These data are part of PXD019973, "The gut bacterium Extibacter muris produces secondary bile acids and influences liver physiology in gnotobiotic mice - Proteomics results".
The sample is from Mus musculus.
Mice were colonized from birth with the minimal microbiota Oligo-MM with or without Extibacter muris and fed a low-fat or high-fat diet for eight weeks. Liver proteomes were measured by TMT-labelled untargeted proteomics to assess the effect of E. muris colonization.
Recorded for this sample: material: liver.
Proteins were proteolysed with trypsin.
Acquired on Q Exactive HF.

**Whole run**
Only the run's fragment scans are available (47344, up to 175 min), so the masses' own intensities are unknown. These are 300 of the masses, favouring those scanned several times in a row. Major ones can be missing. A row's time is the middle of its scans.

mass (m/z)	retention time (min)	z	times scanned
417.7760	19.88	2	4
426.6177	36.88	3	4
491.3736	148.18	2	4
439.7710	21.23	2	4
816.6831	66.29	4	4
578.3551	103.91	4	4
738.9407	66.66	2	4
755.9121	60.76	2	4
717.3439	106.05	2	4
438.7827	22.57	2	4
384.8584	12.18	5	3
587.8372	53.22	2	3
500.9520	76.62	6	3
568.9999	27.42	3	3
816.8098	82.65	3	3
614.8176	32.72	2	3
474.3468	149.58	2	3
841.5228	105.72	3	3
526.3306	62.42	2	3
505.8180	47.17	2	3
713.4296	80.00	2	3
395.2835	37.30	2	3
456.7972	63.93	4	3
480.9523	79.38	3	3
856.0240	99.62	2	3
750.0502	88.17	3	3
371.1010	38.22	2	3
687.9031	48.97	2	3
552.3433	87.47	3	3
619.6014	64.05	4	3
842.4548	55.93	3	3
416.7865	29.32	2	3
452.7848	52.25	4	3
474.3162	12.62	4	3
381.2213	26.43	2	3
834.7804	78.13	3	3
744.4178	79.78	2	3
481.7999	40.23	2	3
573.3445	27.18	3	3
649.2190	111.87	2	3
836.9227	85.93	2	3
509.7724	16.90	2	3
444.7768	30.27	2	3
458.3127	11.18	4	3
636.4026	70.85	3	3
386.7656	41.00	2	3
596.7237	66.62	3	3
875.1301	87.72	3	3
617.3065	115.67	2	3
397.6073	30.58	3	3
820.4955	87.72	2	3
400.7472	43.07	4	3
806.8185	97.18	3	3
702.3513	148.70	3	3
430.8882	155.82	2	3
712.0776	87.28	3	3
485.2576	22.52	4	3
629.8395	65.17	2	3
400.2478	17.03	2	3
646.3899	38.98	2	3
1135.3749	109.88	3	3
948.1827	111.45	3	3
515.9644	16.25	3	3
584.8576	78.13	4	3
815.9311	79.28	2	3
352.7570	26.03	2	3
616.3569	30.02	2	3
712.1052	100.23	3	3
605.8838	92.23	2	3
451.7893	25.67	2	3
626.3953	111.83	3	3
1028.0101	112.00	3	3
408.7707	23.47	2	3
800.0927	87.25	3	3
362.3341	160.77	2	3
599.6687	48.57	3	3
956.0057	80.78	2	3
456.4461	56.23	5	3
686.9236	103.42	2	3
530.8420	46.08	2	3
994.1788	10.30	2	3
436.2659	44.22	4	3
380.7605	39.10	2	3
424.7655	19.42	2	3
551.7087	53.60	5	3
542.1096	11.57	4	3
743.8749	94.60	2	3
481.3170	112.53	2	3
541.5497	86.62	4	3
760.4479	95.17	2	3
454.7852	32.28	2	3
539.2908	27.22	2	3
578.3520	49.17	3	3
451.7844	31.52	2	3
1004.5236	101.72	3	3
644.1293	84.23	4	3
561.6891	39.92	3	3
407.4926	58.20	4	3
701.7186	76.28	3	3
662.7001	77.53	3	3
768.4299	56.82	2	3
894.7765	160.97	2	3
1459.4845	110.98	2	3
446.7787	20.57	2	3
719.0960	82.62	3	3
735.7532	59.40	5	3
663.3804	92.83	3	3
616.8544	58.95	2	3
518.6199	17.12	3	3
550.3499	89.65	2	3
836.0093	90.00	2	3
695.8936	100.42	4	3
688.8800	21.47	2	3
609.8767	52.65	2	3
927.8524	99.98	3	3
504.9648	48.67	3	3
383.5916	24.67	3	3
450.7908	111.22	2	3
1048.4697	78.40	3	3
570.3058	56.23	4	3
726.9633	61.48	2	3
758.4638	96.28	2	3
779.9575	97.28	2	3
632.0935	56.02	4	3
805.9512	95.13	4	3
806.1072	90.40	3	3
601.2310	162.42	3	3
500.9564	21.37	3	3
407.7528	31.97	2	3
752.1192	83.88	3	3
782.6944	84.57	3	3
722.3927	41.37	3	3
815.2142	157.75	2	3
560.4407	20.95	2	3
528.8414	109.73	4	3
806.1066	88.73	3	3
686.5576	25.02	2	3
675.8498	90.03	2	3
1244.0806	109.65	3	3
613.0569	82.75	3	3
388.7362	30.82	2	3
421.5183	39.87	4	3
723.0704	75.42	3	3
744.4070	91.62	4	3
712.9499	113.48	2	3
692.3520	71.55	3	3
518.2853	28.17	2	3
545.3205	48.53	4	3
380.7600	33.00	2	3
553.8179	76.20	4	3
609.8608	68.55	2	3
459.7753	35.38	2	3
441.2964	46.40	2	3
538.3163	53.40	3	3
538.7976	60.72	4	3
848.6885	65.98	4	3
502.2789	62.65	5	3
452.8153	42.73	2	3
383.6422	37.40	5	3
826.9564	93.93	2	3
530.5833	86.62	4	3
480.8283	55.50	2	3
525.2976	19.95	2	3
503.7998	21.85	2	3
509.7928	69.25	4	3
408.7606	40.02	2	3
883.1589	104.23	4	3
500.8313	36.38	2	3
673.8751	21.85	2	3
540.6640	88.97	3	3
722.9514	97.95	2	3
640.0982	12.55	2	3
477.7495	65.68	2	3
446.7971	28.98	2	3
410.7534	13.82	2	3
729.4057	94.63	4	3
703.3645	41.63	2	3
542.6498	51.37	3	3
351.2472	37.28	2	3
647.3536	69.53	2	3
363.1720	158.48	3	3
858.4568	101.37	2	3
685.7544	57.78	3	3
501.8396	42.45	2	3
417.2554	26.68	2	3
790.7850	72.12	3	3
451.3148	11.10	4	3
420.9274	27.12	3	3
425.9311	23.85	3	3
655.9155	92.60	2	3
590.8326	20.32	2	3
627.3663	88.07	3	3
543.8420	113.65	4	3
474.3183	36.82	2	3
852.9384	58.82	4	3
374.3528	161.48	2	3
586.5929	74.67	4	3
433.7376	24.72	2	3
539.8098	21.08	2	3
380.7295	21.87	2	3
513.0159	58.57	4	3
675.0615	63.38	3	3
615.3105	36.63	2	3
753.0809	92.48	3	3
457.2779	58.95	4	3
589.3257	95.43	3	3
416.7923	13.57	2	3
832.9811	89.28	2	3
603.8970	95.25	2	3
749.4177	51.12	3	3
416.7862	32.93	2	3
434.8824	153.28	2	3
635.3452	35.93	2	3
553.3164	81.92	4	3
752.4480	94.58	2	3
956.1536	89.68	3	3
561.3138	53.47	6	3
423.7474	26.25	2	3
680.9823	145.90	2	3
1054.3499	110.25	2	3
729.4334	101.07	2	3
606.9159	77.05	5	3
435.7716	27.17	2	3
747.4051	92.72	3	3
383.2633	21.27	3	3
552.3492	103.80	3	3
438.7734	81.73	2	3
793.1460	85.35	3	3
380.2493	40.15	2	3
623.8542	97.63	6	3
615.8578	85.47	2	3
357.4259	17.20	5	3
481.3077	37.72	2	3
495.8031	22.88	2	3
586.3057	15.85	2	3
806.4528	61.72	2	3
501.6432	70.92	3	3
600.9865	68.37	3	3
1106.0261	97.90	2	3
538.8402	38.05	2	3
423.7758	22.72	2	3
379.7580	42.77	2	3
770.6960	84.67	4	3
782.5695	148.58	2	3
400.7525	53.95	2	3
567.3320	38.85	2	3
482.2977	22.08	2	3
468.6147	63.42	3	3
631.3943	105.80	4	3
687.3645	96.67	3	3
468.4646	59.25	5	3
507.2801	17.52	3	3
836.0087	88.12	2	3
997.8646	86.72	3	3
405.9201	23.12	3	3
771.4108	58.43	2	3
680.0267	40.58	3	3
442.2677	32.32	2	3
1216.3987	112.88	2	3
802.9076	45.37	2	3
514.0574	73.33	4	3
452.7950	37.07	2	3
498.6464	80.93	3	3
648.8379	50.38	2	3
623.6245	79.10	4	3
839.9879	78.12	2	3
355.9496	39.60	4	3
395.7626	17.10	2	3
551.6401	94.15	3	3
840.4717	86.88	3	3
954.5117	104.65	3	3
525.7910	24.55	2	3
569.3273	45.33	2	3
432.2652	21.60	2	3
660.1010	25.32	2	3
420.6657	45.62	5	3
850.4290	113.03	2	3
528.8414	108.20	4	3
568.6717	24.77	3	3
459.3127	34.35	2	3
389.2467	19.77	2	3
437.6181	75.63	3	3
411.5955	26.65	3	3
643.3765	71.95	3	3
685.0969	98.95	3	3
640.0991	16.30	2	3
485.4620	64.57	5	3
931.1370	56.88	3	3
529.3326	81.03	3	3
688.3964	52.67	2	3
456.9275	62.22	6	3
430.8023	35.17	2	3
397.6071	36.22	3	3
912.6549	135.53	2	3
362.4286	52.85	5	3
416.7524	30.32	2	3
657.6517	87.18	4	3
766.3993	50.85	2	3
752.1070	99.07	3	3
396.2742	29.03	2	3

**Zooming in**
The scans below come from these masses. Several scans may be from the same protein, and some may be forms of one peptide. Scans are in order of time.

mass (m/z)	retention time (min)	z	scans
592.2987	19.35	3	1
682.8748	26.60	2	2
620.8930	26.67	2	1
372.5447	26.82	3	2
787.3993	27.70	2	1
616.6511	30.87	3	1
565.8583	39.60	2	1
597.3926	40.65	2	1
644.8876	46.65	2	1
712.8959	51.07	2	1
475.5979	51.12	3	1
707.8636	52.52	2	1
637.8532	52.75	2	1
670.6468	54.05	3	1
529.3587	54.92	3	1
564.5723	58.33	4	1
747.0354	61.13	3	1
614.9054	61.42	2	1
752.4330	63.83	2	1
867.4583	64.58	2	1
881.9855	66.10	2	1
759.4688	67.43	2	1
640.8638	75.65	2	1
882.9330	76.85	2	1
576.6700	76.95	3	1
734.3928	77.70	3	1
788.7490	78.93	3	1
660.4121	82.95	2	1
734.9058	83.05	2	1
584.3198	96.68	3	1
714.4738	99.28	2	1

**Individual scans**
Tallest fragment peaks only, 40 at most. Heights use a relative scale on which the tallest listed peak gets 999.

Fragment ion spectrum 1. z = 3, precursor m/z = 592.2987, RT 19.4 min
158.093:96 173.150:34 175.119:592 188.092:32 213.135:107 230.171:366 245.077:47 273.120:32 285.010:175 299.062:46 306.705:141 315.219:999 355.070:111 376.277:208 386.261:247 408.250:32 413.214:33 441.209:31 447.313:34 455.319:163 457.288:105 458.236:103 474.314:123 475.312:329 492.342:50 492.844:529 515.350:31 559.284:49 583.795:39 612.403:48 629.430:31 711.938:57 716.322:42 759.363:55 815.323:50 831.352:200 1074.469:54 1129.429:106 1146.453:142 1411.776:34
Ions assigned: y1 +R (175.119) | y3 +PK[TMT6plex] (629.430) | y3(2+) (315.219) | y5(2+) +AD (408.250) | y11(2+) (759.363) | b4 (458.236) | b6 +EE (716.322) | b7 +D (831.352) | b10 +EAD (1146.453) | y1-NH3 (158.093) | y2-NH3 (515.350) | y3-NH3 (612.403) | y3-NH3(2+) (306.705) | b4-NH3 (441.209) | b10-NH3 (1129.429) | int ED (245.077) | int PK[TMT6plex] (455.319) | cleaved tag (230.171)
Proposed peptides:
1) RTAEEEDEADPK[TMT6plex]R (prob. 99%)
Protein: Ptms protein (Ptms, Q66JR8)

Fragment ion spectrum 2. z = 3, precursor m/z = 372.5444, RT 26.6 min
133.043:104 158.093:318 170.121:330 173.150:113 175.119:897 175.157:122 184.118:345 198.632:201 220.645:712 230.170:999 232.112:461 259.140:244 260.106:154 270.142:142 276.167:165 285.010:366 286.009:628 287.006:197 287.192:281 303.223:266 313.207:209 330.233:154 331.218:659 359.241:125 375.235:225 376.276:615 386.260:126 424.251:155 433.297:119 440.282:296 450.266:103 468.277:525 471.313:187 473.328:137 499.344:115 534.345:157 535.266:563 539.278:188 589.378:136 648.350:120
Ions assigned: y1 +R (175.119) | y2 +T (276.167) | y3 +V (375.235) | y4 +C[Carbamidomethyl] (535.266) | y5 +I (648.350) | b1 +[TMT6plex]-T (331.218) | b2 +H (468.277) | y1-NH3 (158.093) | y2-NH3 (259.140) | b2-H2O (450.266) | a1 (303.223) | a2 (440.282) | imm. C(cam) (133.043) | cleaved tag (230.170)
Proposed peptides:
1) [TMT6plex]-THIC[Carbamidomethyl]VTR (prob. 99%)
Protein: Long-chain specific acyl-CoA dehydrogenase, mitochondrial (Acadl, P51174)

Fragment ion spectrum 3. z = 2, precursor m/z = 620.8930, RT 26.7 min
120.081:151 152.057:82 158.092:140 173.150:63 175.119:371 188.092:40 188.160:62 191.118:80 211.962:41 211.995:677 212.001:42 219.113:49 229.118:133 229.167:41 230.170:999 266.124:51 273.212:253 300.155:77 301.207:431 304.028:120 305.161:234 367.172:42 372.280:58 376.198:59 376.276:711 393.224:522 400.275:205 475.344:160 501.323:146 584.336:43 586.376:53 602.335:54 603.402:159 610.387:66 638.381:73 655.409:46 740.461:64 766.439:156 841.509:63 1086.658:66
Ions assigned: y1 +K[TMT6plex] (376.276) | y2 +V (475.344) | y3 +Q (603.402) | y4 +H (740.461) | y5 +T (841.509) | b1 +[TMT6plex]-A (301.207) | b2 +V (400.275) | b3 +T (501.323) | b4 +H (638.381) | b5 +Q (766.439) | y3-NH3 (586.376) | a1 (273.212) | a2 (372.280) | a4 (610.387) | int THQ (367.172) | cleaved tag (230.170)
Proposed peptides:
1) [TMT6plex]-AVTHQVK[TMT6plex] (prob. 99%)
Protein: Zinc finger CCCH domain-containing protein 15 (Zc3h15, Q3TIV5)

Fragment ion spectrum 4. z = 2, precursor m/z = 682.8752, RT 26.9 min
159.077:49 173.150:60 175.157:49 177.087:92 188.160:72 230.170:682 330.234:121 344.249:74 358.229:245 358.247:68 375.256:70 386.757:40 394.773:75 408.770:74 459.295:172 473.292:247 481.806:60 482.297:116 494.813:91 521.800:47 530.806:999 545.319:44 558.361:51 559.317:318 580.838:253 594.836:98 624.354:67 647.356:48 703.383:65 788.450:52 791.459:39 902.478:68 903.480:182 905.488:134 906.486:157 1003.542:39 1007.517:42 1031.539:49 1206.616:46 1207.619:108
Ions assigned: y2 +SA (177.087) | y8 (1007.517) | b1 +[TMT6plex]-Q (358.229) | b4(2+) +K[TMT6plex]TE (473.292) | b5(2+) +N[Deamidated] (530.806) | b6(2+) +G (559.317) | b7(2+) +A (594.836) | y2-H2O (159.077) | b5-H2O(2+) (521.800) | a1 (330.234) | int K[TMT6plex]TEN[Deamidated] (703.383) | cleaved tag (230.170)
Proposed peptides:
1) [TMT6plex]-QK[TMT6plex]TEN[Deamidated]GASA (prob. 99%)
Protein: Ptms protein (Ptms, Q66JR8)

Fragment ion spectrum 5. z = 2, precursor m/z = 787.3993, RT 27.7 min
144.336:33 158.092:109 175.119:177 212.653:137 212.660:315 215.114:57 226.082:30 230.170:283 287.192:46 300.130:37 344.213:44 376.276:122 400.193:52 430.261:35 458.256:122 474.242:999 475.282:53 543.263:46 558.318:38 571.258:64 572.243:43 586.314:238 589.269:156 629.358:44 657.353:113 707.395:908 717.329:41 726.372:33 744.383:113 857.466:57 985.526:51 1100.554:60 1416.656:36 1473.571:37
Ions assigned: y1 +R (175.119) | y5 (474.242) | y6 +N[Deamidated] (589.269) | y7 +Q (717.329) | b1 +[TMT6plex]-G (287.192) | b2 +G (344.213) | b3 +N (458.256) | b4 +Q (586.314) | b5 +A (657.353) | b6 +S (744.383) | b7 +L (857.466) | b8 +Q (985.526) | b9 +N[Deamidated] (1100.554) | y1-NH3 (158.092) | y2-NH3 (215.114) | y4-NH3 (400.193) | y6-NH3 (572.243) | b6-H2O (726.372) | a3 (430.261) | a4 (558.318) | a5 (629.358) | int GNQ (300.130) | cleaved tag (230.170)
Proposed peptides:
1) [TMT6plex]-GGNQASLQN[Deamidated]GNAGR (prob. 99%)
Protein: Extracellular superoxide dismutase [Cu-Zn] (Sod3, O09164)

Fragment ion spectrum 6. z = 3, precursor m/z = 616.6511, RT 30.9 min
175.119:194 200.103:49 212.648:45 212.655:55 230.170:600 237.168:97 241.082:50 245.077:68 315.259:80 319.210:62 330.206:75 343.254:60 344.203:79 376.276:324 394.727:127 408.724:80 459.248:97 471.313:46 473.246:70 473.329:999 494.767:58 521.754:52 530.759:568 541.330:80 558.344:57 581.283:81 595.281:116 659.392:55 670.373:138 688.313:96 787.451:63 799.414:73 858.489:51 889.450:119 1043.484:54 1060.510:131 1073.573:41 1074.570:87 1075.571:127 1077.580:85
Ions assigned: y1 +K[TMT6plex] (376.276) | y2 +P (473.329) | y2(2+) (237.168) | y4 +AD (659.392) | y8(2+) (581.283) | b4(2+) (344.203) | b5(2+) +E (408.724) | b6(2+) +E (473.246) | b7 +D (1060.510) | b7(2+) (530.759) | b8(2+) +E (595.281) | b10(2+) +AD (688.313) | b3-NH3 (541.330) | b4-NH3 (670.373) | b5-NH3 (799.414) | b7-NH3 (1043.484) | b7-H2O(2+) (521.754) | int ED (245.077) | cleaved tag (230.170)
Proposed peptides:
1) [TMT6plex]-RTAEEEDEADPK[TMT6plex] (prob. 99%)
Protein: Ptms protein (Ptms, Q66JR8)
Apparently also in the isolation window: [TMT6plex]-IGASTQAAQR (2+), giving y1 (175.119) | b3 (471.313) | b4 (558.344) | b6 (787.451) | b7 (858.489) | y9 (889.450)

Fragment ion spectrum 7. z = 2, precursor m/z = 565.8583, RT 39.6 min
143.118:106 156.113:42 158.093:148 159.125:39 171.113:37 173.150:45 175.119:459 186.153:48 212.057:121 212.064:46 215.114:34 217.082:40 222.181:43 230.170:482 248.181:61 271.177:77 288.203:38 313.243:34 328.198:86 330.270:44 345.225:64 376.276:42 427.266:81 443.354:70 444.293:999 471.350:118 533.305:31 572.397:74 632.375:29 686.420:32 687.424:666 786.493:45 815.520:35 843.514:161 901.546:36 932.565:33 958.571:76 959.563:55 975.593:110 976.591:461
Ions assigned: y1 +R (175.119) | y2 +I (288.203) | y3 +G (345.225) | y4 +V (444.293) | b2 +[TMT6plex]-KL (471.350) | b3 +T (572.397) | b4 +D (687.424) | b5 +V (786.493) | b6 +G (843.514) | y1-NH3 (158.093) | y2-NH3 (271.177) | y3-NH3 (328.198) | y4-NH3 (427.266) | a1 (330.270) | a2 (443.354) | a6 (815.520) | int GI-CO (143.118) | int GI (171.113) | int TD (217.082) | cleaved tag (230.170)
Proposed peptides:
1) [TMT6plex]-KLTDVGIR (prob. 75%)
2) K[TMT6plex]LTDVGIR (prob. 15%)
The fragments leave the site open.
Protein: Long-chain specific acyl-CoA dehydrogenase, mitochondrial (Acadl, P51174)

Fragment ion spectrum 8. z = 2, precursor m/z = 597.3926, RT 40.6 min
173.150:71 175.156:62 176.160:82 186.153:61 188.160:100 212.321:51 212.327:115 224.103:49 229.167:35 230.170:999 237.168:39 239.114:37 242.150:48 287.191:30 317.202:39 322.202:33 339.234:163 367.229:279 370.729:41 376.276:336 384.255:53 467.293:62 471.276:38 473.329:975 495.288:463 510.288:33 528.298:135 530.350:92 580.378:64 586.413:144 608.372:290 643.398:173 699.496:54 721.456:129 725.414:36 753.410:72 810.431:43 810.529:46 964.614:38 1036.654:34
Ions assigned: y1 +K[TMT6plex] (376.276) | y2 +P (473.329) | y3 +L (586.413) | b1 +[TMT6plex]-G (287.191) | b4 +LHA (608.372) | b5 +L (721.456) | a4 (580.378) | cleaved tag (230.170)
Proposed peptides:
1) [TMT6plex]-GLHALPK[TMT6plex] (prob. 85%)
Protein: Slit homolog 3 protein (Slit3, Q9WVB4)

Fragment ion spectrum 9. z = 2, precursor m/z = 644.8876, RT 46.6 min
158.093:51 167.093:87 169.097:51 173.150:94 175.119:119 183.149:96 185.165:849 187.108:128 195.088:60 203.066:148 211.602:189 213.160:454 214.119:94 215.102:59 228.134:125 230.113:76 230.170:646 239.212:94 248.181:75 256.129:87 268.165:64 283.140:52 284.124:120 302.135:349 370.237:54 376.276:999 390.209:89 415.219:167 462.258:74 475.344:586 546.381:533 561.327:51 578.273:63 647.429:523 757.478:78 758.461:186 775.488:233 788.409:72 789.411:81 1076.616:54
Ions assigned: y1 +K[TMT6plex] (376.276) | y2 +V (475.344) | y3 +A (546.381) | y4 +T (647.429) | y5 +Q (775.488) | y8 +SDV (1076.616) | b2 +LV (213.160) | b4 +SD (415.219) | y5-H2O (757.478) | y5-NH3 (758.461) | a2 (185.165) | int VS-H2O (169.097) | int VS (187.108) | int SD (203.066) | int DV (215.102) | int VQ (228.134) | int QT (230.113) | int VSD-H2O (284.124) | int VSD (302.135) | cleaved tag (230.170)
Proposed peptides:
1) LVSDVQTAVK[TMT6plex] (prob. 99%)
Protein: Prosaposin (Psap, Q61207)

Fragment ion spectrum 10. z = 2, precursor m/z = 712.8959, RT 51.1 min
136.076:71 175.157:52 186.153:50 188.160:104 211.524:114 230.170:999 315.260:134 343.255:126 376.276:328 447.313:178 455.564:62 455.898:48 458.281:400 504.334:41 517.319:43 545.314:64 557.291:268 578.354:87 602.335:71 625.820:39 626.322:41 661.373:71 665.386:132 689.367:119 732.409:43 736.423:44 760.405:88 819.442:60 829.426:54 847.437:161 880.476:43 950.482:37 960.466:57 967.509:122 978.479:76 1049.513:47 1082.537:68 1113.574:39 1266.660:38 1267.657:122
Ions assigned: y1 +K[TMT6plex] (376.276) | y2 +A (447.313) | y3 +M (578.354) | y4 +S (665.386) | y5 +A (736.423) | y7 +GS (880.476) | y8 +S (967.509) | y9 +D (1082.537) | b1 +[TMT6plex]-L (343.255) | b2 +D (458.281) | b3 +S (545.314) | b4 +G (602.335) | b5 +S (689.367) | b6 +A (760.405) | b7 +S (847.437) | b8 +M (978.479) | b9 +A (1049.513) | y8-NH3 (950.482) | b7-H2O (829.426) | b8-H2O (960.466) | a1 (315.260) | a3 (517.319) | a5 (661.373) | a6 (732.409) | a7 (819.442) | cleaved tag (230.170)
Proposed peptides:
1) [TMT6plex]-LDSGSASMAK[TMT6plex] (prob. 99%)
Protein: Long-chain specific acyl-CoA dehydrogenase, mitochondrial (Acadl, P51174)

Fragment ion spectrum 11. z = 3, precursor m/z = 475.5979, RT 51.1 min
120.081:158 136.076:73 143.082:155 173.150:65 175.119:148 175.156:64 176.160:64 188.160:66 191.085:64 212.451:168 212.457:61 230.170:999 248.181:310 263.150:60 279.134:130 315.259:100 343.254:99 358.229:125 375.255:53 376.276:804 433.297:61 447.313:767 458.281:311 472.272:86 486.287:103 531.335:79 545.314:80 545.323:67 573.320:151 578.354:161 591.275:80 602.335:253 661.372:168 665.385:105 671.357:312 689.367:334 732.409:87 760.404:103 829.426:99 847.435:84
Same neutral mass as scan 10, in a different charge state and at about the same time. The peaks in common include that scan's b4, b5, b6, b7, y1, y2, y3 and y4.
Ions assigned: y1 +K[TMT6plex] (376.276) | y2 +A (447.313) | y3 +M (578.354) | y4 +S (665.385) | b1 +[TMT6plex]-L (343.254) | b2 +D (458.281) | b3 +S (545.314) | b4 +G (602.335) | b5 +S (689.367) | b6 +A (760.404) | b7 +S (847.435) | b5-H2O (671.357) | b7-H2O (829.426) | a1 (315.259) | a5 (661.372) | a6 (732.409) | cleaved tag (230.170)
Proposed peptides:
1) [TMT6plex]-LDSGSASMAK[TMT6plex] (prob. 99%)
Protein: Long-chain specific acyl-CoA dehydrogenase, mitochondrial (Acadl, P51174)

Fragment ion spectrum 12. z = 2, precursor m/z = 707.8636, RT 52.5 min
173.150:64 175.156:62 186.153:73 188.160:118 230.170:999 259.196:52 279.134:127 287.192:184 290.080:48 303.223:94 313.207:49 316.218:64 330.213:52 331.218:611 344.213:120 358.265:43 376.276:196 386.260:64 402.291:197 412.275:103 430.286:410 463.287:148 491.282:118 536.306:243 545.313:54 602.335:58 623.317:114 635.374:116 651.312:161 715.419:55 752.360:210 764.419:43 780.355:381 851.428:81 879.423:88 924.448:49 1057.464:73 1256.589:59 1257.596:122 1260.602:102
Ions assigned: y1 +K[TMT6plex] (376.276) | y2 +C[Carbamidomethyl] (536.306) | y3 +V (635.374) | y4 +E (764.419) | y5 +C[Carbamidomethyl] (924.448) | b1 +[TMT6plex]-G (287.192) | b2 +G (344.213) | b3 +F (491.282) | b4 +C[Carbamidomethyl] (651.312) | b5 +E (780.355) | b6 +V (879.423) | y1-H2O (358.265) | a1 (259.196) | a2 (316.218) | a3 (463.287) | a4 (623.317) | a5 (752.360) | a6 (851.428) | cleaved tag (230.170)
Proposed peptides:
1) [TMT6plex]-GGFC[Carbamidomethyl]EVC[Carbamidomethyl]K[TMT6plex] (prob. 99%)
Protein: Prosaposin (Psap, Q61207)

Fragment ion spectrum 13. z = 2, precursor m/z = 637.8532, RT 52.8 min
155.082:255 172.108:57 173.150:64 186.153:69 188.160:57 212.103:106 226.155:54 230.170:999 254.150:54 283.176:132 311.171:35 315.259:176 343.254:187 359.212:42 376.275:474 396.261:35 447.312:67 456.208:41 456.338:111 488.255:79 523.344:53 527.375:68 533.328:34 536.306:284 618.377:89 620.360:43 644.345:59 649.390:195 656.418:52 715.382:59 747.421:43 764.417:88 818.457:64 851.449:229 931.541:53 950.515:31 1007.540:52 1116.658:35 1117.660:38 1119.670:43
Ions assigned: y1 +K[TMT6plex] (376.275) | y2 +C[Carbamidomethyl] (536.306) | y3 +I (649.390) | y4 +D (764.417) | y5 +S (851.449) | y6 +V (950.515) | y7 +G (1007.540) | int GPG (212.103) | int PGV (254.150) | int GPGV (311.171) | int PGVSD (456.208) | cleaved tag (230.170)
Proposed peptides:
1) LGPGVSDIC[Carbamidomethyl]K[TMT6plex] (prob. 99%)
Protein: Prosaposin (Psap, Q61207)

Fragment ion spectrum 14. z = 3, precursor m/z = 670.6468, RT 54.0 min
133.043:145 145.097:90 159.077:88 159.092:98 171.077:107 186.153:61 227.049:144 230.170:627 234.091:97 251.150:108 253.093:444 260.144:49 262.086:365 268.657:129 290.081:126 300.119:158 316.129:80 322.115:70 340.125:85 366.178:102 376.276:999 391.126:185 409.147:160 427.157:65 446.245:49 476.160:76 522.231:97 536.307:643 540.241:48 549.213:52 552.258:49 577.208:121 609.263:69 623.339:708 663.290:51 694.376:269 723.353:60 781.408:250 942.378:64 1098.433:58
Ions assigned: y1 +K[TMT6plex] (376.276) | y2 +C[Carbamidomethyl] (536.307) | y2(2+) (268.657) | y3 +S (623.339) | y4 +A (694.376) | y5 +S (781.408) | b2 +TC[Carbamidomethyl] (262.086) | b3 +E (391.126) | b4 +W (577.208) | b7 +IHD (942.378) | y2-NH3(2+) (260.144) | b9-H2O (1098.433) | a2 (234.091) | a4 (549.213) | int SA (159.077) | int IH (251.150) | int HD (253.093) | int C[Carbamidomethyl]E (290.081) | int EW (316.129) | int HDS-H2O (322.115) | int HDS (340.125) | int IHD (366.178) | int HDSS (427.157) | int C[Carbamidomethyl]EW (476.160) | int WIHD (552.258) | imm. C(cam) (133.043) | imm. W (159.092) | cleaved tag (230.170)
Proposed peptides:
1) TC[Carbamidomethyl]EWIHDSSLSASC[Carbamidomethyl]K[TMT6plex] (prob. 99%)
Protein: Prosaposin (Psap, Q61207)

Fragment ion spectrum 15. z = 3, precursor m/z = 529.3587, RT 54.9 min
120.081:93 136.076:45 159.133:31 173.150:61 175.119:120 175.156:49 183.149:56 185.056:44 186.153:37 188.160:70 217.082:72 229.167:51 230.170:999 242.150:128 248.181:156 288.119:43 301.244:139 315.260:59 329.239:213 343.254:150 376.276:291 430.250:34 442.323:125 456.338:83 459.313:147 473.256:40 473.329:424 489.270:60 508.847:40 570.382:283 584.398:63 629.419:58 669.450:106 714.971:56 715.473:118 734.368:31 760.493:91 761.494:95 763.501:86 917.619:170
Ions assigned: y1 +K[TMT6plex] (376.276) | y4 +PSK[TMT6plex] (917.619) | y4(2+) (459.313) | y5(2+) +V (508.847) | y7(2+) +IQ (629.419) | b1 +[TMT6plex]-V (329.239) | b2 +I (442.323) | b3 +Q (570.382) | b4 +V (669.450) | a1 (301.244) | cleaved tag (230.170)
Proposed peptides:
1) [TMT6plex]-VIQVPSK[TMT6plex]K[TMT6plex] (prob. 99%)
Protein: Selenium-binding protein 2 (Selenbp2, Q63836) (or a close relative)

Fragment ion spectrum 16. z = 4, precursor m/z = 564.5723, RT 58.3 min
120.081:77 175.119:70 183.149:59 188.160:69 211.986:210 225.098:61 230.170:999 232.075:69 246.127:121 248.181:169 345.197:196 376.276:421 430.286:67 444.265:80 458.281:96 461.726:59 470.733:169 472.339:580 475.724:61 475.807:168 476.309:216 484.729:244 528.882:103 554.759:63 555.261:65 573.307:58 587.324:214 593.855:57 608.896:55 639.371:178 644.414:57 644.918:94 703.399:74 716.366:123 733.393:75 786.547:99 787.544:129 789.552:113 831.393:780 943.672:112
Ions assigned: y1 +K[TMT6plex] (376.276) | y4 +PIK[TMT6plex] (943.672) | y4(2+) (472.339) | y5(2+) +I (528.882) | y6(2+) +C[Carbamidomethyl] (608.896) | y7(2+) +A (644.414) | b1 +[TMT6plex]-D (345.197) | b2 +L (458.281) | b3 +E (587.324) | b4 +E (716.366) | b5 +D (831.393) | b6(2+) +H (484.729) | b6-H2O(2+) (475.724) | a2 (430.286) | int AC[Carbamidomethyl] (232.075) | cleaved tag (230.170)
Proposed peptides:
1) [TMT6plex]-DLEEDHAC[Carbamidomethyl]IPIK[TMT6plex]K[TMT6plex] (prob. 99%)
Protein: Elongation factor 2 (Eef2, P58252)

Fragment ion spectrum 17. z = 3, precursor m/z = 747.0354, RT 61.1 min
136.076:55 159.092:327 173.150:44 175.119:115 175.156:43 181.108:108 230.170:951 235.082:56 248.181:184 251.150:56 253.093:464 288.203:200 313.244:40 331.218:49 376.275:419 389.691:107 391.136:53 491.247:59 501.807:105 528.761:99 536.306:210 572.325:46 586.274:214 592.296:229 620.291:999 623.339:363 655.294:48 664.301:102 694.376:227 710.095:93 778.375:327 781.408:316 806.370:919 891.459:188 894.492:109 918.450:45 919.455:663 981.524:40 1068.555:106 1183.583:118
Compared with scan 14, this peptide measures about 229.17 Da heavier. Shared peaks include that scan's y1, y2, y3, y4 and y5. Moved by the same mass: scan 14's b2 to 491.247, b3 to 620.291, b4 to 806.370.
Ions assigned: y1 +K[TMT6plex] (376.275) | y2 +C[Carbamidomethyl] (536.306) | y3 +S (623.339) | y4 +A (694.376) | y5 +S (781.408) | y6 +L (894.492) | y7 +S (981.524) | y8 +S (1068.555) | y9 +D (1183.583) | y9(2+) (592.296) | b1 +[TMT6plex]-T (331.218) | b2 +C[Carbamidomethyl] (491.247) | b3 +E (620.291) | b4 +W (806.370) | b5 +I (919.455) | b6(2+) +H (528.761) | b7(2+) +D (586.274) | b9-H2O(2+) (664.301) | a4 (778.375) | a5 (891.459) | int IH (251.150) | int HD (253.093) | imm. W (159.092) | cleaved tag (230.170)
Proposed peptides:
1) [TMT6plex]-TC[Carbamidomethyl]EWIHDSSLSASC[Carbamidomethyl]K[TMT6plex] (prob. 99%)
Protein: Prosaposin (Psap, Q61207)

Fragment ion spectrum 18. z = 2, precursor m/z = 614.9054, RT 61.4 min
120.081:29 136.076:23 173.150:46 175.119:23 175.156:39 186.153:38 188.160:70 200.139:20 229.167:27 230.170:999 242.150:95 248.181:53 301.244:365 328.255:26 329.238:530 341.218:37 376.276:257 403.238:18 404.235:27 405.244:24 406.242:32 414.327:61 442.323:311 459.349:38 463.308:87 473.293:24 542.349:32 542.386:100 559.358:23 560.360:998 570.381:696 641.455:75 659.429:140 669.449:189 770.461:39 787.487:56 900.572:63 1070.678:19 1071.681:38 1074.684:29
Compared with scan 15, the neutral mass is about 357.26 Da lighter. Recurring here: that scan's b1, b2, b3, b4 and y1. Moved by the same mass: that scan's y4 to 560.360 (y3 here).
Ions assigned: y1 +K[TMT6plex] (376.276) | y2 +S (463.308) | y3 +P (560.360) | y4 +V (659.429) | y5 +Q (787.487) | y6 +I (900.572) | b1 +[TMT6plex]-V (329.238) | b2 +I (442.323) | b3 +Q (570.381) | b4 +V (669.449) | y3-H2O (542.349) | y5-NH3 (770.461) | a1 (301.244) | a2 (414.327) | a3 (542.386) | a4 (641.455) | int IQ (242.150) | int IQV (341.218) | cleaved tag (230.170)
Proposed peptides:
1) [TMT6plex]-VIQVPSK[TMT6plex] (prob. 99%)
Protein: Selenium-binding protein 2 (Selenbp2, Q63836) (or a close relative)

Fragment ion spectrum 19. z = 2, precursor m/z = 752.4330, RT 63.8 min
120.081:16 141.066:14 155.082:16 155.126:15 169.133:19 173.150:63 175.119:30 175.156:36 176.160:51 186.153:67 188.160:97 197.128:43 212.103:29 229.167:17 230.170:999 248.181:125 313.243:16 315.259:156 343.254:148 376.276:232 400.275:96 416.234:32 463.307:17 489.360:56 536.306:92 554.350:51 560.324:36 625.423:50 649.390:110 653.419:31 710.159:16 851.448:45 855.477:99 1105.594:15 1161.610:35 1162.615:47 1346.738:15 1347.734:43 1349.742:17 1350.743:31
Compared with scan 13, this peptide measures about 229.16 Da heavier. Recurring here: that scan's y1, y2, y3 and y5.
Ions assigned: y1 +K[TMT6plex] (376.276) | y2 +C[Carbamidomethyl] (536.306) | y3 +I (649.390) | y5 +SD (851.448) | y9 (1161.610) | b1 +[TMT6plex]-L (343.254) | b2 +G (400.275) | b4 +PG (554.350) | b5 +V (653.419) | b7 +SD (855.477) | a1 (315.259) | a5 (625.423) | int GPG (212.103) | cleaved tag (230.170) | y9 13C (1162.615)
Proposed peptides:
1) [TMT6plex]-LGPGVSDIC[Carbamidomethyl]K[TMT6plex] (prob. 99%)
Protein: Prosaposin (Psap, Q61207)

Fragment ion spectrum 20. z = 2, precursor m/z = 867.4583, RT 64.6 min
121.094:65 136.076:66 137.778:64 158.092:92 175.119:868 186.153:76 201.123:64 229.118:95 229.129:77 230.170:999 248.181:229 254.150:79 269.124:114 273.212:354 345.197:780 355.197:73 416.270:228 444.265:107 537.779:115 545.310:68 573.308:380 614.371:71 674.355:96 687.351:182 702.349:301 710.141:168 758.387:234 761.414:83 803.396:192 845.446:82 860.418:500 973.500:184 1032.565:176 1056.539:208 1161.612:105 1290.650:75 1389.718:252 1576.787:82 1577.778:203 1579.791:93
Ions assigned: y1 +R (175.119) | y7 (761.414) | y10 +TGI (1032.565) | y11 +E (1161.612) | y12 +E (1290.650) | y13 +V (1389.718) | b1 +[TMT6plex]-D (345.197) | b2 +V (444.265) | b3 +E (573.308) | b4 +E (702.349) | b5 +T (803.396) | b6 +G (860.418) | b7 +I (973.500) | y1-NH3 (158.092) | b8-H2O (1056.539) | a2 (416.270) | a3 (545.310) | a4 (674.355) | int TV (201.123) | int VE (229.118) | cleaved tag (230.170)
Proposed peptides:
1) [TMT6plex]-DVEETGITVASVER (prob. 99%)
Protein: Zinc finger CCCH domain-containing protein 15 (Zc3h15, Q3TIV5)

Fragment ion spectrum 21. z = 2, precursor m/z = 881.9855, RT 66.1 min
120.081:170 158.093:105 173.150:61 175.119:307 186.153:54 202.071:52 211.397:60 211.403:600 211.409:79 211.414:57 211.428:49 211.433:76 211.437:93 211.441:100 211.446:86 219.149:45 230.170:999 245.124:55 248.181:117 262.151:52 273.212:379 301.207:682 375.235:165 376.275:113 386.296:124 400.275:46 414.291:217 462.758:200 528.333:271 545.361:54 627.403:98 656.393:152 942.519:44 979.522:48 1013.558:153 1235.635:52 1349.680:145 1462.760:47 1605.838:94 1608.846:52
Ions assigned: y1 +R (175.119) | y2 +S (262.151) | y3 +I (375.235) | y9 (979.522) | y11 +QQ (1235.635) | y12 +N (1349.680) | y13 +I (1462.760) | b1 +[TMT6plex]-A (301.207) | b2 +I (414.291) | b3 +N (528.333) | b4 +Q (656.393) | b7 +QTG (942.519) | b8 +A (1013.558) | y1-NH3 (158.093) | y2-NH3 (245.124) | a1 (273.212) | a2 (386.296) | imm. F (120.081) | cleaved tag (230.170)
Proposed peptides:
1) [TMT6plex]-AINQQTGAFVEISR (prob. 99%)
Protein: Far upstream element-binding protein 2 (Khsrp, Q3U0V1)

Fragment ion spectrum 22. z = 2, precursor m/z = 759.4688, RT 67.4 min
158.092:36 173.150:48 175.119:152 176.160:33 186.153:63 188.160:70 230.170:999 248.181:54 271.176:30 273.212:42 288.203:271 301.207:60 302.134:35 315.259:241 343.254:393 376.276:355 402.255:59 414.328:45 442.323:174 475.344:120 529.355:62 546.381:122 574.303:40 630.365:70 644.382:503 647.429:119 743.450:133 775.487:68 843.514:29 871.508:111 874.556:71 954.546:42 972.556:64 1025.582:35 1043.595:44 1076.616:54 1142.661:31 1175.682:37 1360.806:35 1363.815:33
Against scan 9, the neutral mass is about 229.16 Da heavier. The peaks in common include that scan's y1, y2, y3, y4, y5 and y8. Moved by the same mass: scan 9's b2 to 442.323, b4 to 644.382.
Ions assigned: y1 +K[TMT6plex] (376.276) | y2 +V (475.344) | y3 +A (546.381) | y4 +T (647.429) | y5 +Q (775.487) | y6 +V (874.556) | y8 +SD (1076.616) | y9 +V (1175.682) | b1 +[TMT6plex]-L (343.254) | b2 +V (442.323) | b3 +S (529.355) | b4 +D (644.382) | b5 +V (743.450) | b6 +Q (871.508) | b7 +T (972.556) | b8 +A (1043.595) | b9 +V (1142.661) | b7-H2O (954.546) | b8-H2O (1025.582) | a1 (315.259) | a2 (414.328) | a6 (843.514) | int VSD (302.134) | cleaved tag (230.170)
Proposed peptides:
1) [TMT6plex]-LVSDVQTAVK[TMT6plex] (prob. 99%)
Protein: Prosaposin (Psap, Q61207)

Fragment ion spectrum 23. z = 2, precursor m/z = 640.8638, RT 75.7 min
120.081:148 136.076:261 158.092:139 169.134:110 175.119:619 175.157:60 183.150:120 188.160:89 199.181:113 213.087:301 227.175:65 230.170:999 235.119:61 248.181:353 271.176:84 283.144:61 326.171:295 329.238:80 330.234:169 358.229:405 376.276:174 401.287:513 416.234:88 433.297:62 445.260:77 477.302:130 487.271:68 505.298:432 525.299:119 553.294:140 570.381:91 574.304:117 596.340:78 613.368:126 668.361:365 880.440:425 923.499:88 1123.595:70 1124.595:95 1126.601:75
Ions assigned: y1 +R (175.119) | y3 +LI (401.287) | y5 +PD (613.368) | y7 +FY (923.499) | b1 +[TMT6plex]-Q (358.229) | b2 +F (505.298) | b3 +Y (668.361) | b5 +PD (880.440) | y1-NH3 (158.092) | y2-NH3 (271.176) | y5-NH3 (596.340) | a1 (330.234) | a2 (477.302) | int LI-CO (199.181) | int PD (213.087) | int LI (227.175) | int PDL (326.171) | imm. F (120.081) | imm. Y (136.076) | cleaved tag (230.170)
Proposed peptides:
1) [TMT6plex]-QFYPDLIR (prob. 98%)
Protein: Selenium-binding protein 2 (Selenbp2, Q63836) (or a close relative)

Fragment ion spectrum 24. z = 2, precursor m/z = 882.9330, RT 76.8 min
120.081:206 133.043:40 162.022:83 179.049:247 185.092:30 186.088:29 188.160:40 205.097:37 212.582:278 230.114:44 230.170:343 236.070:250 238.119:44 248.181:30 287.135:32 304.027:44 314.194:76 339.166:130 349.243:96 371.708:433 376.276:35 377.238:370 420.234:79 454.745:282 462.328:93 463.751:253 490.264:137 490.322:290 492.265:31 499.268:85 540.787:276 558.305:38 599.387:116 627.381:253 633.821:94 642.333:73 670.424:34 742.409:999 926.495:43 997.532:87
Ions assigned: y1 +C[Carbamidomethyl] (179.049) | y2 +G (236.070) | b1 +[TMT6plex]-F (377.238) | b2 +L (490.322) | b3 +H (627.381) | b4 +D (742.409) | b6 +PS (926.495) | b7 +A (997.532) | b7(2+) (499.268) | b10(2+) +TQG (642.333) | b7-H2O(2+) (490.264) | b8-H2O(2+) (540.787) | b10-NH3(2+) (633.821) | a1 (349.243) | a2 (462.328) | a3 (599.387) | int PS (185.092) | int QG (186.088) | int GF (205.097) | int TQ (230.114) | int TQG (287.135) | imm. F (120.081) | imm. C(cam) (133.043) | cleaved tag (230.170)
Proposed peptides:
1) [TMT6plex]-FLHDPSATQGFVGC[Carbamidomethyl] (prob. 99%)
Protein: Selenium-binding protein 2 (Selenbp2, Q63836) (or a close relative)

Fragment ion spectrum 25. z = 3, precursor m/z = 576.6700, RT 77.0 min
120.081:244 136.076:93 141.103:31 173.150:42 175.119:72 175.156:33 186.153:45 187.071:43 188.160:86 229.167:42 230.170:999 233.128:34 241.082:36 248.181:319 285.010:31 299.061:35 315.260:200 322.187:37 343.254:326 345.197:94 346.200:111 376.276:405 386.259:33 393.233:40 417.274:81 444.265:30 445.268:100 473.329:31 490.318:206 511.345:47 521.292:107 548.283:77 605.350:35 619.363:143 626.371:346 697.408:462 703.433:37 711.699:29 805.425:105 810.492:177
Ions assigned: y1 +K[TMT6plex] (376.276) | y2 +N (490.318) | y3 +E (619.363) | y5 +GE (805.425) | b1 +[TMT6plex]-L (343.254) | b3 +PA (511.345) | b4 +N[Deamidated] (626.371) | b5 +A (697.408) | b6 +L (810.492) | a1 (315.260) | int AN[Deamidated] (187.071) | cleaved tag (230.170)
Proposed peptides:
1) [TMT6plex]-LPAN[Deamidated]ALLGEENK[TMT6plex] (prob. 99%)
Protein: Long-chain specific acyl-CoA dehydrogenase, mitochondrial (Acadl, P51174)

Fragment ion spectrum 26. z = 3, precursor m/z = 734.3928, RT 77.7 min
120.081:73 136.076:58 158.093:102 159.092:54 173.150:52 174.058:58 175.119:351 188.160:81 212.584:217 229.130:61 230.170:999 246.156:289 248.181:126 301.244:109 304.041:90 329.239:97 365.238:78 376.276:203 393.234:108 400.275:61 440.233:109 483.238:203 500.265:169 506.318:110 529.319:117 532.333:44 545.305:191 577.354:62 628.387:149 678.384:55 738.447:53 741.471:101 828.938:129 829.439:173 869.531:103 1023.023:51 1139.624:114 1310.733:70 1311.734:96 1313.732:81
Ions assigned: y1 +R (175.119) | y2 +A (246.156) | y5 +VAE (545.305) | b1 +[TMT6plex]-Y (393.234) | b2 +L (506.318) | b3 +A (577.354) | b5(2+) +EK[TMT6plex] (532.333) | b7(2+) +YE (678.384) | b9(2+) +WD (828.938) | y1-NH3 (158.093) | y2-NH3 (229.130) | a1 (365.238) | imm. Y (136.076) | imm. W (159.092) | cleaved tag (230.170) | b9(2+) 13C (829.439)
Proposed peptides:
1) [TMT6plex]-YLAEK[TMT6plex]YEWDVAEAR (prob. 99%)
Protein: Elongation factor 2 (Eef2, P58252)
Apparently also in the isolation window: [TMT6plex]-VAEVLQVPPMR (2+), giving b2 (400.275) | y4 (500.265) | b3 (529.319) | b4 (628.387) | b5 (741.471) | b6 (869.531) | y10 (1139.624)

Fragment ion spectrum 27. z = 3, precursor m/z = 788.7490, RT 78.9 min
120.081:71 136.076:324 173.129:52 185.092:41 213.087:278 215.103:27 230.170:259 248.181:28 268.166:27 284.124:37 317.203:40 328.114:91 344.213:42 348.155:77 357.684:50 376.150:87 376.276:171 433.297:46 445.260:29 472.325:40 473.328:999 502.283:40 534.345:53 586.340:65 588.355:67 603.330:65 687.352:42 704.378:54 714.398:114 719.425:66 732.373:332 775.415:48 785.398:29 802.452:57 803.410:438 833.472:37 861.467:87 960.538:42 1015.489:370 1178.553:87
Ions assigned: y1 +K[TMT6plex] (376.276) | y2 +P (473.328) | y3 +D (588.355) | y5 +DV (802.452) | b1 +[TMT6plex]-N (344.213) | b2 +T (445.260) | b3 +G (502.283) | b4 +T (603.330) | b5 +E (732.373) | b6 +A (803.410) | b8 +PD (1015.489) | b9 +Y (1178.553) | b6-H2O (785.398) | a5 (704.378) | a6 (775.415) | int PD-CO (185.092) | int PD (213.087) | int VD (215.103) | int APD (284.124) | int PDY (376.150) | imm. Y (136.076) | cleaved tag (230.170)
Proposed peptides:
1) [TMT6plex]-NTGTEAPDYLATVDVDPK[TMT6plex] (prob. 99%)
Protein: Selenium-binding protein 2 (Selenbp2, Q63836) (or a close relative)

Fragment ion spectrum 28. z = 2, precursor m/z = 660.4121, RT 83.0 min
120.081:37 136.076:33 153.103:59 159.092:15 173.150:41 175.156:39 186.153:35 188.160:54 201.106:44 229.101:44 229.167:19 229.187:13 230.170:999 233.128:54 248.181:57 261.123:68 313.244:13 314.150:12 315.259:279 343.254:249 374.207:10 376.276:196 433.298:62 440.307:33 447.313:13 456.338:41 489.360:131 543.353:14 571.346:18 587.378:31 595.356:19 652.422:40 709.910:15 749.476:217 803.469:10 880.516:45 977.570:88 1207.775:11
Ions assigned: y1 +K[TMT6plex] (376.276) | y2 +L (489.360) | y3 +Y (652.422) | y4 +P (749.476) | y5 +M (880.516) | y6 +P (977.570) | b1 +[TMT6plex]-L (343.254) | b2 +P (440.307) | b3 +M (571.346) | a1 (315.259) | a3 (543.353) | int PM-CO (201.106) | int PM (229.101) | int PY-CO (233.128) | int PY (261.123) | int PYL (374.207) | imm. Y (136.076) | cleaved tag (230.170)
Proposed peptides:
1) [TMT6plex]-LPMPYLK[TMT6plex] (prob. 99%)
Protein: Selenium-binding protein 2 (Selenbp2, Q63836) (or a close relative)

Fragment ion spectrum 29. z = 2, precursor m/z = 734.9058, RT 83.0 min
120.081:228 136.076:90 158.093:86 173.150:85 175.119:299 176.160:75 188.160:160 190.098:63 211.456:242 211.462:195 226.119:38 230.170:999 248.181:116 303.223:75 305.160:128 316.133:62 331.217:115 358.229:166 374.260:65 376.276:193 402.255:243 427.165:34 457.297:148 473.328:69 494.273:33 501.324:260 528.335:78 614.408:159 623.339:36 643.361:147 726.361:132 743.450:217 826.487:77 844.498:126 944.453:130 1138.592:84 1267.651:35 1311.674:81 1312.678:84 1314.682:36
Ions assigned: y1 +R (175.119) | y4 +TAF (494.273) | y6 +TM (726.361) | y10 (1138.592) | b1 +[TMT6plex]-T (331.217) | b2 +A (402.255) | b3 +V (501.324) | b4 +L (614.408) | b5 +E (743.450) | b6 +T (844.498) | y1-NH3 (158.093) | y2-NH3 (305.160) | b6-H2O (826.487) | a1 (303.223) | a2 (374.260) | a3 (473.328) | imm. F (120.081) | cleaved tag (230.170)
Proposed peptides:
1) [TMT6plex]-TAVLETMTAFR (prob. 99%)
Protein: Delta-aminolevulinic acid dehydratase (Alad, P10518)

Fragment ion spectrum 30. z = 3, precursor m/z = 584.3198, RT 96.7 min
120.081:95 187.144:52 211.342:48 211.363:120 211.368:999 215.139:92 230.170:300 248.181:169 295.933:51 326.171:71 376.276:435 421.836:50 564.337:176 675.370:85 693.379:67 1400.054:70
Ions assigned: -
Proposed peptides: unassigned

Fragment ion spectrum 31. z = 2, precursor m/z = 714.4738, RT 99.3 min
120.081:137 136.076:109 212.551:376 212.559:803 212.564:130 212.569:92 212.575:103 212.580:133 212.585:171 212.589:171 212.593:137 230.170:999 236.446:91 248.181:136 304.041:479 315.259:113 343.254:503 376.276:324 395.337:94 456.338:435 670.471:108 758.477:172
Ions assigned: -
Proposed peptides: no reliable match

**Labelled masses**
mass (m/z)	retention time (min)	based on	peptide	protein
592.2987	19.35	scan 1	RTAEEEDEADPK[TMT6plex]R	Ptms
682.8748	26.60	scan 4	[TMT6plex]-QK[TMT6plex]TEN[Deamidated]GASA	Ptms
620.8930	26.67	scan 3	[TMT6plex]-AVTHQVK[TMT6plex]	Zc3h15
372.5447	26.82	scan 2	[TMT6plex]-THIC[Carbamidomethyl]VTR	Acadl
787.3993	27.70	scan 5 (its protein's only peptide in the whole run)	[TMT6plex]-GGNQASLQN[Deamidated]GNAGR	Sod3 (rests on one peptide)
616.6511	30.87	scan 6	[TMT6plex]-RTAEEEDEADPK[TMT6plex]	Ptms
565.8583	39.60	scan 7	[TMT6plex]-KLTDVGIR (site uncertain)	Acadl
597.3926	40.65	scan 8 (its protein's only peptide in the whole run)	[TMT6plex]-GLHALPK[TMT6plex]	Slit3 (rests on one peptide)
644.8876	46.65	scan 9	LVSDVQTAVK[TMT6plex]	Psap
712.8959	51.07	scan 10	[TMT6plex]-LDSGSASMAK[TMT6plex]	Acadl
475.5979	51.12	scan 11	[TMT6plex]-LDSGSASMAK[TMT6plex]	Acadl
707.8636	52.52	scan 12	[TMT6plex]-GGFC[Carbamidomethyl]EVC[Carbamidomethyl]K[TMT6plex]	Psap
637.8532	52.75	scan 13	LGPGVSDIC[Carbamidomethyl]K[TMT6plex]	Psap
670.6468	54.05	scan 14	TC[Carbamidomethyl]EWIHDSSLSASC[Carbamidomethyl]K[TMT6plex]	Psap
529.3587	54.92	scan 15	[TMT6plex]-VIQVPSK[TMT6plex]K[TMT6plex]	Selenbp2 (or a close relative)
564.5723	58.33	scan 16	[TMT6plex]-DLEEDHAC[Carbamidomethyl]IPIK[TMT6plex]K[TMT6plex]	Eef2
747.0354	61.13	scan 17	[TMT6plex]-TC[Carbamidomethyl]EWIHDSSLSASC[Carbamidomethyl]K[TMT6plex]	Psap
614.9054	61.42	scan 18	[TMT6plex]-VIQVPSK[TMT6plex]	Selenbp2 (or a close relative)
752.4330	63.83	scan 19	[TMT6plex]-LGPGVSDIC[Carbamidomethyl]K[TMT6plex]	Psap
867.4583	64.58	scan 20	[TMT6plex]-DVEETGITVASVER	Zc3h15
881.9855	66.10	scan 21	[TMT6plex]-AINQQTGAFVEISR	Khsrp
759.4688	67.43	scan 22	[TMT6plex]-LVSDVQTAVK[TMT6plex]	Psap
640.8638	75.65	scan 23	[TMT6plex]-QFYPDLIR	Selenbp2 (or a close relative)
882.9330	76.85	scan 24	[TMT6plex]-FLHDPSATQGFVGC[Carbamidomethyl]	Selenbp2 (or a close relative)
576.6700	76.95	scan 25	[TMT6plex]-LPAN[Deamidated]ALLGEENK[TMT6plex]	Acadl
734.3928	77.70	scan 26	[TMT6plex]-YLAEK[TMT6plex]YEWDVAEAR	Eef2
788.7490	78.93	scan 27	[TMT6plex]-NTGTEAPDYLATVDVDPK[TMT6plex]	Selenbp2 (or a close relative)
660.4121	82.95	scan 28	[TMT6plex]-LPMPYLK[TMT6plex]	Selenbp2 (or a close relative)
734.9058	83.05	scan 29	[TMT6plex]-TAVLETMTAFR	Alad
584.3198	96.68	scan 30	not assigned	-
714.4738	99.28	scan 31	not assigned	-

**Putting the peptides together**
- Scans 1, 4 and 6: 3 peptides of Ptms protein (Ptms, Q66JR8). These scans cover residues 190-211 of its 211 residues.
- Scans 2, 7, 10, 11 and 25: 4 peptides of Long-chain specific acyl-CoA dehydrogenase, mitochondrial (Acadl, P51174). These scans cover residues 43-50, 268-279, 339-345 and 360-369 of its 430 residues.
- Scans 3 and 20: 2 peptides of Zinc finger CCCH domain-containing protein 15 (Zc3h15, Q3TIV5). These scans cover residues 45-51 and 341-354 of its 426 residues.
- Scans 9, 12, 13, 14, 17, 19 and 22: 4 peptides of Prosaposin (Psap, Q61207). These scans cover residues 93-107, 203-212, 232-241 and 439-446 of its 557 residues.
- Scans 15, 18, 23, 24, 27 and 28: 6 peptides of Selenium-binding protein 2 (Selenbp2, Q63836). These scans cover residues 35-52, 63-69, 255-268, 290-297 and 412-419 of its 472 residues. Each could also come from a close relative.
- Scans 16 and 26: 2 peptides of Elongation factor 2 (Eef2, P58252). These scans cover residues 560-572 and 634-647 of its 858 residues.